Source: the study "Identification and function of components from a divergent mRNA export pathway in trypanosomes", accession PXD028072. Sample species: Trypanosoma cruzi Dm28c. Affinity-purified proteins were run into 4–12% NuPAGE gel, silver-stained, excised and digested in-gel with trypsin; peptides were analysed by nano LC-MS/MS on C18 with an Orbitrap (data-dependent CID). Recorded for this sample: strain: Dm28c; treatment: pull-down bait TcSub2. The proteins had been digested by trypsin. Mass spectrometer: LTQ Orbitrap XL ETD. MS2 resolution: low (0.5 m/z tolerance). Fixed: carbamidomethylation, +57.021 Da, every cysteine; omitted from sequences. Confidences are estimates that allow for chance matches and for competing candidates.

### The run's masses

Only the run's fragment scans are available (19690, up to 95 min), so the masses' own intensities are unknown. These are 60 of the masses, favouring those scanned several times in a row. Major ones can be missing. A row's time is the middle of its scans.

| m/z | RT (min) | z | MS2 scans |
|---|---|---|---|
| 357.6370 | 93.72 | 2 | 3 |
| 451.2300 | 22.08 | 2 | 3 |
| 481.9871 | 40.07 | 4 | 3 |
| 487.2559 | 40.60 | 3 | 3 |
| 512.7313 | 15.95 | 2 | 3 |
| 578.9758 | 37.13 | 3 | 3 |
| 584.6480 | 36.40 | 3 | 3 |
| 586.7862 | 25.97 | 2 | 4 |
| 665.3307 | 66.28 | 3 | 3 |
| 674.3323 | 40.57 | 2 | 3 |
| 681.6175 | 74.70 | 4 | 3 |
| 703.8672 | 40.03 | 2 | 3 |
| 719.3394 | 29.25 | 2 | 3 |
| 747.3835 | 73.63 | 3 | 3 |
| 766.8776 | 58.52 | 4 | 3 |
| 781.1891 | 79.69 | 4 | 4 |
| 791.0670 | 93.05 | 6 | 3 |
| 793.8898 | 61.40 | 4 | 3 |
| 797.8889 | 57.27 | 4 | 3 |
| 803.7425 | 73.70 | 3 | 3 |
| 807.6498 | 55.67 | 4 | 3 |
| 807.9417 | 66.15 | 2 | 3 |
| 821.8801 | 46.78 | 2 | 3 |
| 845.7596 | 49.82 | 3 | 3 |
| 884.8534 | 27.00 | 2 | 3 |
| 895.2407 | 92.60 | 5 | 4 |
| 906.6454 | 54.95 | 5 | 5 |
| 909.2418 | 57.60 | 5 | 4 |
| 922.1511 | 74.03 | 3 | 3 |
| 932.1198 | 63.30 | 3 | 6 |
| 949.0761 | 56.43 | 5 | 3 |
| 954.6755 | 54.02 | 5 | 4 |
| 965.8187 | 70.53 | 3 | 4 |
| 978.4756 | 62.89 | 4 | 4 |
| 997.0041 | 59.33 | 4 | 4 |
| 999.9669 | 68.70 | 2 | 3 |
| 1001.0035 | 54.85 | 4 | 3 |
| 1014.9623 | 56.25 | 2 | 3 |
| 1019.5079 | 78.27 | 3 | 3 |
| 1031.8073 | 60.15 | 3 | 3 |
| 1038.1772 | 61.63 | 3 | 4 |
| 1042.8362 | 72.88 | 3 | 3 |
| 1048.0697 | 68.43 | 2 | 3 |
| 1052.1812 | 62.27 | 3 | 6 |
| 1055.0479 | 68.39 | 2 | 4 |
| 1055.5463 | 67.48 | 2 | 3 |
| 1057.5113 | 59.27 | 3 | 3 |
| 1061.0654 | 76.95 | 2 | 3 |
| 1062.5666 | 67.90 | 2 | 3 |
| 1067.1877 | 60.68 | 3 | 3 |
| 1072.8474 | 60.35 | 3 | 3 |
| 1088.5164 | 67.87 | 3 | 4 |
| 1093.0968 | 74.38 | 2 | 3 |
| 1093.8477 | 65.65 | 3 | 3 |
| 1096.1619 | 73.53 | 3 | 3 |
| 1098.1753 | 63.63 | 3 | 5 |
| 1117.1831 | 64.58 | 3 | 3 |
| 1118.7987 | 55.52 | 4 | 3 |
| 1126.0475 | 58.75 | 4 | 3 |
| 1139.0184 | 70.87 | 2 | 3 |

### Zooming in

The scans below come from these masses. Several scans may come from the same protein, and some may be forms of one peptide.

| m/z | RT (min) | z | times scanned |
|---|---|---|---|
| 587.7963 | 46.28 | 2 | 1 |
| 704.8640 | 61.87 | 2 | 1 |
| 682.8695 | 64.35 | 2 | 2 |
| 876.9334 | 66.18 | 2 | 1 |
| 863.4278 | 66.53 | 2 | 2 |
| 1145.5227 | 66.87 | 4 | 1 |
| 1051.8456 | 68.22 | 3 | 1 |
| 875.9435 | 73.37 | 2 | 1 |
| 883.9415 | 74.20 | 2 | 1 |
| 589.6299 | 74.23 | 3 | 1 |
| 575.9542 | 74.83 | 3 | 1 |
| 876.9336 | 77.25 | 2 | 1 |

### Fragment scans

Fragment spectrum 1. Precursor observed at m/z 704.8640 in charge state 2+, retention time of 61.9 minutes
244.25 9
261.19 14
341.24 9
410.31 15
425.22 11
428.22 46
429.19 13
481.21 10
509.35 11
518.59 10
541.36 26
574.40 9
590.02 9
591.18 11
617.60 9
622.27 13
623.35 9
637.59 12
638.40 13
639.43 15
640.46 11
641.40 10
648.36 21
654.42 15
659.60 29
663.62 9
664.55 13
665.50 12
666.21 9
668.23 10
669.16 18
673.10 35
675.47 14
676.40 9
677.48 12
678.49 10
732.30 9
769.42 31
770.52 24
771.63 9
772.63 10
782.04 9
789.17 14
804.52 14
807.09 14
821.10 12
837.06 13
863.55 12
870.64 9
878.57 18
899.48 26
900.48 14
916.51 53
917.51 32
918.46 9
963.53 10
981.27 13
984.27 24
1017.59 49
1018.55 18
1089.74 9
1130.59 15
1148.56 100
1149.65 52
Putative peptide: IM[Oxidation]MTFS[Formyl]IIPSPK
Certainty: 90%
Matched peaks: y2 = 244.25, b2 = 261.19, y4 = 428.22, y4 M+1 = 429.19, y9^2+ = 509.35, y5 = 541.36, b5-H2O = 622.27, y11^2+ = 648.36, y6 = 654.42, y7 = 769.42, y8-NH3 = 899.48, y8-NH3 M+1 = 900.48, y8 = 916.51, y8 M+1 = 917.51, b8-H2O = 963.53, y9 = 1017.59, y9 M+1 = 1018.55, y10-H2O = 1130.59, y10 = 1148.56, y10 M+1 = 1149.65

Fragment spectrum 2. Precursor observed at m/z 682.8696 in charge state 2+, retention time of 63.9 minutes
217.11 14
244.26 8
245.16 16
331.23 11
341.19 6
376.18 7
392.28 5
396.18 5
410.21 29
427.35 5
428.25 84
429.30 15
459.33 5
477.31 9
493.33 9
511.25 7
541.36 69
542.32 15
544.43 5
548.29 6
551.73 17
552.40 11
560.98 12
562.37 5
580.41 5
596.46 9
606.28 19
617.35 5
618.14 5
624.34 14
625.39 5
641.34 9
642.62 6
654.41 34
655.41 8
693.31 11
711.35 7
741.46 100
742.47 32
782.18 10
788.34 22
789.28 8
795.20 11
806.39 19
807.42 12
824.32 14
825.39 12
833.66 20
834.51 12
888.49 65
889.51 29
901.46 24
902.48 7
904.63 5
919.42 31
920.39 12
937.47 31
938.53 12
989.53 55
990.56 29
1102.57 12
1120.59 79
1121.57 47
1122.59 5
Against scan 1, the neutral mass is about 43.99 Da lighter. Recurring here: that scan's y2, y4, y5 and y6.
Putative peptide: IMMTFSIIPSPK
Certainty: 99%
Matched peaks: a2 = 217.11, y2 = 244.26, b2 = 245.16, y3 = 331.23, b3 = 376.18, y4-H2O = 410.21, y4 = 428.25, y4 M+1 = 429.30, b4-H2O = 459.33, b4 = 477.31, y5 = 541.36, y5 M+1 = 542.32, y10^2+ = 560.98, b5-H2O = 606.28, y11-H2O^2+ = 617.35, b5 = 624.34, b5 M+1 = 625.39, y6 = 654.41, y6 M+1 = 655.41, b6-H2O = 693.31, b6 = 711.35, y7 = 741.46, y7 M+1 = 742.47, b7-H2O = 806.39, b7-H2O M+1 = 807.42, b7 = 824.32, y8 = 888.49, y8 M+1 = 889.51, b8-H2O = 919.42, b8-H2O M+1 = 920.39, b8 = 937.47, b8 M+1 = 938.53, y9 = 989.53, y9 M+1 = 990.56, y10-H2O = 1102.57, y10 = 1120.59

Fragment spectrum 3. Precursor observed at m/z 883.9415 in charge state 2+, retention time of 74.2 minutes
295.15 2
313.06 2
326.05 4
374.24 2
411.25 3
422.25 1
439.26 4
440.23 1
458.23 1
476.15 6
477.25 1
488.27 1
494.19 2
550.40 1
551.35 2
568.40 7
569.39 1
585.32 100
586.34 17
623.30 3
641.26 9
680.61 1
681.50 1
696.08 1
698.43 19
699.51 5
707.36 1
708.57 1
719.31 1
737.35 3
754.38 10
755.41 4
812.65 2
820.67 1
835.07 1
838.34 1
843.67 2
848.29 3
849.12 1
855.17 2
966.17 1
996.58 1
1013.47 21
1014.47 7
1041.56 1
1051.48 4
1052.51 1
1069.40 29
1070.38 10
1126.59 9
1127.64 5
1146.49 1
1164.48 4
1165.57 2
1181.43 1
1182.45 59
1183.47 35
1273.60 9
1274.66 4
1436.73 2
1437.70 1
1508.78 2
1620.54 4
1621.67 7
Putative peptide: [Acetyl]-NSSYFIEWIPNNIK
Certainty: 85%
Matched peaks: y3 = 374.24, b4-H2O = 476.15, y4 = 488.27, b4 = 494.19, y5-NH3 = 568.40, y5-NH3 M+1 = 569.39, y5 = 585.32, y5 M+1 = 586.34, b5-H2O = 623.30, b5 = 641.26, y6 = 698.43, y6 M+1 = 699.51, b6-NH3 = 737.35, b6 = 754.38, b6 M+1 = 755.41, y8 = 1013.47, y8 M+1 = 1014.47, b8-H2O = 1051.48, b8-H2O M+1 = 1052.51, b8 = 1069.40, b8 M+1 = 1070.38, y9 = 1126.59, y9 M+1 = 1127.64, b9-H2O = 1164.48, b9 = 1182.45, b9 M+1 = 1183.47, y10 = 1273.60, y10 M+1 = 1274.66

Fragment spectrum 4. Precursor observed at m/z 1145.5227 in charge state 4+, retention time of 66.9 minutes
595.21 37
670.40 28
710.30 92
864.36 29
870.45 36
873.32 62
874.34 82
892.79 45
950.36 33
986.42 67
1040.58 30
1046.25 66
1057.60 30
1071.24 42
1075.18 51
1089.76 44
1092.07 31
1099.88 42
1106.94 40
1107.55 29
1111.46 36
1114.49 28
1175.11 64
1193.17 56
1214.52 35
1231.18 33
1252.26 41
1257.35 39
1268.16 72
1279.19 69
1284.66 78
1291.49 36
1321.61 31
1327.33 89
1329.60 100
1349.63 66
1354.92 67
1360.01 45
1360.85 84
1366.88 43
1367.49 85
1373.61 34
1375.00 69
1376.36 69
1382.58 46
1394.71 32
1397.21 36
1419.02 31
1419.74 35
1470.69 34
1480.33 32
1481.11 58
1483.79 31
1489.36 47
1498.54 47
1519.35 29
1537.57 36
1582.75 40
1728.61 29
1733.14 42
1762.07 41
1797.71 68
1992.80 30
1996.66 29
Putative peptide: VSDTVVEPYNTTLSVHQLVENSDESM[Oxidation]CIDNEALYDICFR
Certainty: 90%
Matched peaks: y4 = 595.21, y5 = 710.30, y6 = 873.32, y7 = 986.42, y8 = 1057.60, y27^3+ = 1092.07, b20^2+ = 1106.94, b24^2+ = 1329.60, y22^2+ = 1354.92, y34^3+ = 1360.01, y23^2+ = 1419.02, b13 = 1419.74, y25^2+ = 1537.57, b28^2+ = 1582.75, b31^2+ = 1762.07, b32^2+ = 1797.71, b35^2+ = 1992.80

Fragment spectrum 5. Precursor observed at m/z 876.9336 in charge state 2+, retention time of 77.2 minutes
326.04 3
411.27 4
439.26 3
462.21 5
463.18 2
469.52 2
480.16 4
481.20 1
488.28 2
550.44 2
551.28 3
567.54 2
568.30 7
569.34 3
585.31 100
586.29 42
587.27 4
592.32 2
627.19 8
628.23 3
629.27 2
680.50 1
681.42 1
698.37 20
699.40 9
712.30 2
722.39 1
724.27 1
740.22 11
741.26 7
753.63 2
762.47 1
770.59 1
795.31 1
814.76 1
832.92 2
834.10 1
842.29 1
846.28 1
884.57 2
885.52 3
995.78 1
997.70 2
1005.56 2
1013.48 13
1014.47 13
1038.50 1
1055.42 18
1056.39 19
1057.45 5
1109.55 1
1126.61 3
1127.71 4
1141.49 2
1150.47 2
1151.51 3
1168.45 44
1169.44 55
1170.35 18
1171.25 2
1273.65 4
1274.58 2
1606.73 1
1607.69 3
Compared with scan 3, the neutral mass is about 14.02 Da lighter. Recurring here: scan 3's y4, y5, y6, y8, y9 and y10. Shifted by that mass: scan 3's b4 to 480.16, b5 to 627.19, b6 to 740.22, b8 to 1055.42, b9 to 1168.45.
Putative peptide: [Formyl]-NSSYFIEWIPNNIK
Certainty: 80%
Could also be: NS[Formyl]SYFIEWIPNNIK 5%
Matched peaks (best match): b4-H2O = 462.21, b4 = 480.16, b4 M+1 = 481.20, y4 = 488.28, y5-NH3 = 568.30, y5-NH3 M+1 = 569.34, y5 = 585.31, y5 M+1 = 586.29, b5 = 627.19, b5 M+1 = 628.23, y6 = 698.37, y6 M+1 = 699.40, b6 = 740.22, b6 M+1 = 741.26, y7 = 884.57, y8 = 1013.48, b8 = 1055.42, y9 = 1126.61, b9-NH3 = 1151.51, b9 = 1168.45, y10 = 1273.65, y10 M+1 = 1274.58, b13 = 1606.73

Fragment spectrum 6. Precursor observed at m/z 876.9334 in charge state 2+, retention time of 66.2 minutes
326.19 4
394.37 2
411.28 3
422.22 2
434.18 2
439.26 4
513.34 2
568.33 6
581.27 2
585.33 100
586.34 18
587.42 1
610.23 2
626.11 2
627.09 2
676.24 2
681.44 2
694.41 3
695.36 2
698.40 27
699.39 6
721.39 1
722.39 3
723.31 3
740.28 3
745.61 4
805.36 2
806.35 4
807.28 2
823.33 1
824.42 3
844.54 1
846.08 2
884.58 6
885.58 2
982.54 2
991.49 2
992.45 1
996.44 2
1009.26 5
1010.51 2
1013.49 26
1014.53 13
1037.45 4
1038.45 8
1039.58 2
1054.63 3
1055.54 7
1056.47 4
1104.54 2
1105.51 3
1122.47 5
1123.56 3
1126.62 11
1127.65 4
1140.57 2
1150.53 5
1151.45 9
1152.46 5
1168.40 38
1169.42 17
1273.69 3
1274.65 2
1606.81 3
Relative to scan 3, this peptide measures about 14.02 Da lighter. Recurring here: that scan's y5, y6, y8, y9 and y10. Shifted by that mass: that scan's b6 to 740.28, b8 to 1055.54, b9 to 1168.40.
Putative peptide: [Formyl]-NSSYFIEWIPNNIK
Certainty: 55%
Could also be: NSS[Formyl]YFIEWIPNNIK 15%; NS[Formyl]SYFIEWIPNNIK 15%
Matched peaks (best match): y5-NH3 = 568.33, y5 = 585.33, y5 M+1 = 586.34, b5-NH3 = 610.23, y6 = 698.40, y6 M+1 = 699.39, b6-H2O = 722.39, b6-NH3 = 723.31, b6 = 740.28, y7 = 884.58, y7 M+1 = 885.58, y8 = 1013.49, y8 M+1 = 1014.53, b8-H2O = 1037.45, b8-NH3 = 1038.45, b8-NH3 M+1 = 1039.58, b8 = 1055.54, b8 M+1 = 1056.47, y9 = 1126.62, y9 M+1 = 1127.65, b9-H2O = 1150.53, b9-NH3 = 1151.45, b9-NH3 M+1 = 1152.46, b9 = 1168.40, b9 M+1 = 1169.42, y10 = 1273.69, y10 M+1 = 1274.65, b13 = 1606.81

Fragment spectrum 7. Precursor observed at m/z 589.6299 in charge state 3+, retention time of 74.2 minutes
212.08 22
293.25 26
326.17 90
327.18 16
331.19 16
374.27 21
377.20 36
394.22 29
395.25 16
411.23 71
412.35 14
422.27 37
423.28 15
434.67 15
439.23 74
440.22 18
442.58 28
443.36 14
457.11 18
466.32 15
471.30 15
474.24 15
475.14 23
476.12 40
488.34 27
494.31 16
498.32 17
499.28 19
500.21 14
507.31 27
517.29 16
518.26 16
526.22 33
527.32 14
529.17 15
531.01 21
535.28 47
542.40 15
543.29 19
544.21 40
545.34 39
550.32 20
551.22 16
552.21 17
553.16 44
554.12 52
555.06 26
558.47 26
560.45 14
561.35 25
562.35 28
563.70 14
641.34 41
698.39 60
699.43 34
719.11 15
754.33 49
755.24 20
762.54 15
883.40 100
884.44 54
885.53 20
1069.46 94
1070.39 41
The same neutral mass as scan 3, in a different charge state and at about the same time. Shared peaks include scan 3's b4, b5, b8, y3, y4 and y6.
Putative peptide: [Acetyl]-NSSYFIEWIPNNIK
Certainty: 90%
Matched peaks: y5^2+ = 293.25, b3 = 331.19, y3 = 374.27, b7^2+ or y7^2+ = 442.58, y4-NH3 = 471.30, y4 = 488.34, b4 = 494.31, y8^2+ = 507.31, b8-H2O^2+ = 526.22, b8^2+ = 535.28, y9^2+ = 563.70, b5 = 641.34, y6 = 698.39, y6 M+1 = 699.43, y11^2+ = 719.11, b6 or b12^2+ = 754.33, y12^2+ = 762.54, b7 = 883.40, b8 = 1069.46, b8 M+1 = 1070.39

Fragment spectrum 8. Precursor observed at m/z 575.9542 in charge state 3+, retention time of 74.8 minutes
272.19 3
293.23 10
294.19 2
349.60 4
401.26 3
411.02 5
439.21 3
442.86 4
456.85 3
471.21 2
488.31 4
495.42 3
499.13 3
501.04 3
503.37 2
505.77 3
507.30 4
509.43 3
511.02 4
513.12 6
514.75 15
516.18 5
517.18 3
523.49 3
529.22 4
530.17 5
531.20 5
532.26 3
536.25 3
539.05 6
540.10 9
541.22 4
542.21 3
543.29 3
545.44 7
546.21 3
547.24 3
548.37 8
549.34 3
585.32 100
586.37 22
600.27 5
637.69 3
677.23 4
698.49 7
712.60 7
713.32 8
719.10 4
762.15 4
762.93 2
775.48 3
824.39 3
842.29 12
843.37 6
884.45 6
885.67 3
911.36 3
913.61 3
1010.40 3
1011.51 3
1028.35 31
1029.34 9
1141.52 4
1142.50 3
Compared with scan 7, this peptide measures about 41.03 Da lighter. Shared peaks include that scan's y4, y5^2+, y6 and y8^2+. Moved by the same mass, divided by the ion's charge: that scan's b5 to 600.27, b7 to 842.29, b8 to 1028.35, b8^2+ to 514.75.
Putative peptide: N[Deamidated]SSYFIEWIPNNIK
Certainty: 95%
Matched peaks: y5^2+ = 293.23, y7^2+ = 442.86, y4-NH3 = 471.21, y4 = 488.31, y8^2+ = 507.30, b8^2+ = 514.75, y5 = 585.32, y5 M+1 = 586.37, b5 = 600.27, y6 = 698.49, b6 = 713.32, b7 = 842.29, b7 M+1 = 843.37, y7 = 884.45, b8-H2O = 1010.40, b8 = 1028.35, b8 M+1 = 1029.34, b9 = 1141.52, b9 M+1 = 1142.50

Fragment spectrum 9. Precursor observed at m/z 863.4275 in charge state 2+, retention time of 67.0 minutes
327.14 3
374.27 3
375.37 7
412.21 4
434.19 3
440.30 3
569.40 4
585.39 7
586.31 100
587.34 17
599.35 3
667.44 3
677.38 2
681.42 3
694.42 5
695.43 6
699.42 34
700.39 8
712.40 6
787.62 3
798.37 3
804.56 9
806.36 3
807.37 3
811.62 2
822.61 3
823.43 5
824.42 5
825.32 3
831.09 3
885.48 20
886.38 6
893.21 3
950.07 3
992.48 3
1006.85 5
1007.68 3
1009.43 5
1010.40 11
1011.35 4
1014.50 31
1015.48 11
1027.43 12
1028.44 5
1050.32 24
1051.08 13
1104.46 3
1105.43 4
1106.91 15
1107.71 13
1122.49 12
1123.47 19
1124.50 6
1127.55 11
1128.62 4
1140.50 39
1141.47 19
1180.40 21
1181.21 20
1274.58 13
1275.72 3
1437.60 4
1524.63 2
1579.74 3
Putative peptide: NSSYFIEWIPN[Deamidated]NIK
Certainty: 65%
Could also be: NSSYFIEWIPNN[Deamidated]IK 30%
Matched peaks (best match): y3 = 374.27, b4-H2O = 434.19, y5 = 586.31, y5 M+1 = 587.34, b5 = 599.35, y6-H2O = 681.42, b6-H2O = 694.42, y6 = 699.42, y6 M+1 = 700.39, b6 = 712.40, y13^2+ = 806.36, b7-H2O = 823.43, b7-NH3 = 824.42, b7-NH3 M+1 = 825.32, y7 = 885.48, y7 M+1 = 886.38, b8-H2O = 1009.43, b8-NH3 = 1010.40, b8-NH3 M+1 = 1011.35, y8 = 1014.50, y8 M+1 = 1015.48, b8 = 1027.43, b8 M+1 = 1028.44, b9-H2O = 1122.49, b9-NH3 = 1123.47, b9-NH3 M+1 = 1124.50, y9 = 1127.55, y9 M+1 = 1128.62, b9 = 1140.50, b9 M+1 = 1141.47, y10 = 1274.58, y10 M+1 = 1275.72, b13 = 1579.74

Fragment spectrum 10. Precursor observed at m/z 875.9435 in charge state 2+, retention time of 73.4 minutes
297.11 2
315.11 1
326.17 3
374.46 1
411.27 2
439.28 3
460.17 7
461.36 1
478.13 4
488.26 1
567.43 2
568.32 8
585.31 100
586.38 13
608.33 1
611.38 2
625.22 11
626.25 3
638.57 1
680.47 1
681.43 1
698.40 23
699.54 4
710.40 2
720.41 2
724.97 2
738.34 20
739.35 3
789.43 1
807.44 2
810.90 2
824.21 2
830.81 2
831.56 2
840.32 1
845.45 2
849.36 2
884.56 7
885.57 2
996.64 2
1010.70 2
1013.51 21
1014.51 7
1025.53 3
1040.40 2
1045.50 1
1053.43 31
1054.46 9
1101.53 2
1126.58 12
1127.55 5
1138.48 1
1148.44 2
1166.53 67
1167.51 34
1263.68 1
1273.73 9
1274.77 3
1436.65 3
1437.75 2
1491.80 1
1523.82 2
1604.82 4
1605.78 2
Against scan 7, the neutral mass is about 16.00 Da lighter. Recurring here: that scan's y4 and y6. Shifted by that mass: that scan's b3 to 315.11, b4 to 478.13, b5 to 625.22, b8 to 1053.43.
Putative peptide: [Delta:H(2)C(2)]-NSSYFIEWIPNNIK
Certainty: 90%
Matched peaks: b3-H2O = 297.11, b3 = 315.11, b4-H2O = 460.17, b4-H2O M+1 = 461.36, b4 = 478.13, y4 = 488.26, y5-NH3 = 568.32, y5 = 585.31, y5 M+1 = 586.38, b5 = 625.22, b5 M+1 = 626.25, y6 = 698.40, y6 M+1 = 699.54, b6 = 738.34, b6 M+1 = 739.35, b7-H2O = 849.36, y7 = 884.56, y7 M+1 = 885.57, y8 = 1013.51, y8 M+1 = 1014.51, a8 = 1025.53, b8 = 1053.43, b8 M+1 = 1054.46, y9 = 1126.58, y9 M+1 = 1127.55, b9 = 1166.53, b9 M+1 = 1167.51, y10 = 1273.73, y10 M+1 = 1274.77, y11 = 1436.65, y11 M+1 = 1437.75, y12 = 1523.82, b13 = 1604.82, b13 M+1 = 1605.78

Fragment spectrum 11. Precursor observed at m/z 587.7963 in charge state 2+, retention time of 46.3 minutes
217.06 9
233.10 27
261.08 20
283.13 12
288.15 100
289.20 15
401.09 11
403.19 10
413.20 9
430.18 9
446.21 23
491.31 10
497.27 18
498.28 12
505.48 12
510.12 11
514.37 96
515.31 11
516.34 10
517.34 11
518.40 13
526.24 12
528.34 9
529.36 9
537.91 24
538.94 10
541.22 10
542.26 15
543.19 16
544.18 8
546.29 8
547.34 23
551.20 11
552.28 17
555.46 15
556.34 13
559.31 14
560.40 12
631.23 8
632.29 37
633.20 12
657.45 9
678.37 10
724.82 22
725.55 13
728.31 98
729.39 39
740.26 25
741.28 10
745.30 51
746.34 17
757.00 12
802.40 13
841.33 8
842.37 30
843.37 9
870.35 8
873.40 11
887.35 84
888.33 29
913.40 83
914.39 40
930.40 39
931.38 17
Putative peptide: FPGQLNS[Formyl]DLR
Certainty: 90%
Matched peaks: a2 = 217.06, y2 = 288.15, y3 = 403.19, b4-NH3 = 413.20, b4 = 430.18, y9^2+ = 514.37, b5-NH3 = 526.24, b5 = 543.19, y5 = 632.29, y5 M+1 = 633.20, y6-NH3 = 728.31, y6-NH3 M+1 = 729.39, y6 = 745.30, y6 M+1 = 746.34, b8-NH3 = 870.35, y7 = 873.40, b8 = 887.35, b8 M+1 = 888.33, y8-NH3 = 913.40, y8-NH3 M+1 = 914.39, y8 = 930.40, y8 M+1 = 931.38

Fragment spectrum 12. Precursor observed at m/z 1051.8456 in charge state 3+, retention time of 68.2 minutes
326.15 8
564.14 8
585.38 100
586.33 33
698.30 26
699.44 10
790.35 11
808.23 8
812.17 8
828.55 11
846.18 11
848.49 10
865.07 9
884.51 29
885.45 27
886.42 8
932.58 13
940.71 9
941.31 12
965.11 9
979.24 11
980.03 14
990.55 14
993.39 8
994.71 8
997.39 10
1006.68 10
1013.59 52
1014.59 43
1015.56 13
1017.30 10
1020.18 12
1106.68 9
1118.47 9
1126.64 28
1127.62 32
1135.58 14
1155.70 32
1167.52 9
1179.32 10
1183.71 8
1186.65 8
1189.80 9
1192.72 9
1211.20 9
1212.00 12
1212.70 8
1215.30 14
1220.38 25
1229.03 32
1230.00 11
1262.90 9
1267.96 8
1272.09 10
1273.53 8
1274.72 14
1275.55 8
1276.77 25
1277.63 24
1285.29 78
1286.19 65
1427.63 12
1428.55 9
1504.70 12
Putative peptide: EVDEQMLNVQNKN[Deamidated]SSYFIEWIPNNIK
Certainty: 45%
Could also be: EVDEQ[Deamidated]MLNVQNKNSSYFIEWIPNNIK 15%; EVDEQMLNVQN[Deamidated]KNSSYFIEWIPNNIK 15%
Matched peaks (best match): b3-H2O = 326.15, y9^2+ = 564.14, y5 = 585.38, y5 M+1 = 586.33, y6 = 698.30, y6 M+1 = 699.44, y20^3+ = 808.23, y7 = 884.51, y8 = 1013.59, y9 = 1126.64, b19^2+ = 1135.58, b10 = 1186.65, y20^2+ = 1212.00, b20^2+ = 1229.03, b21^2+ = 1285.29

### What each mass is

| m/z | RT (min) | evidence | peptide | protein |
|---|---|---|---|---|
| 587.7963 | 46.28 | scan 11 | FPGQLNS[Formyl]DLR | Tubulin beta chain (P08562) |
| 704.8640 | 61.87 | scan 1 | IM[Oxidation]MTFS[Formyl]IIPSPK | Tubulin beta chain (P08562) |
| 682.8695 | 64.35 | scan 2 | IMMTFSIIPSPK | Tubulin beta chain (P08562) |
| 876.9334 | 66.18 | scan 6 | [Formyl]-NSSYFIEWIPNNIK (site uncertain) | Tubulin beta chain (P08562) |
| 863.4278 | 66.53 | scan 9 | NSSYFIEWIPN[Deamidated]NIK (site uncertain) | Tubulin beta chain (P08562) |
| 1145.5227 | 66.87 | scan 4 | VSDTVVEPYNTTLSVHQLVENSDESM[Oxidation]CIDNEALYDICFR | Tubulin beta chain (P08562) |
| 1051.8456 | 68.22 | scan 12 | EVDEQMLNVQNKN[Deamidated]SSYFIEWIPNNIK (only a guess) | Tubulin beta chain (P08562), if the peptide is right |
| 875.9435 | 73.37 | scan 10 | [Delta:H(2)C(2)]-NSSYFIEWIPNNIK | Tubulin beta chain (P08562) |
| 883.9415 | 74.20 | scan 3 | [Acetyl]-NSSYFIEWIPNNIK | Tubulin beta chain (P08562) |
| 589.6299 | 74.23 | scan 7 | [Acetyl]-NSSYFIEWIPNNIK | Tubulin beta chain (P08562) |
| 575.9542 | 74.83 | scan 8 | N[Deamidated]SSYFIEWIPNNIK | Tubulin beta chain (P08562) |
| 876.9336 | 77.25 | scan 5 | [Formyl]-NSSYFIEWIPNNIK (site uncertain) | Tubulin beta chain (P08562) |

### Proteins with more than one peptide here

- Scans 1, 2, 3, 4, 5, 6, 7, 8, 9, 10 and 11: 4 peptides of Tubulin beta chain (P08562). These scans cover residues 163-213, 242-251 and 337-350 of its 442 residues. Scan 12 may belong here too.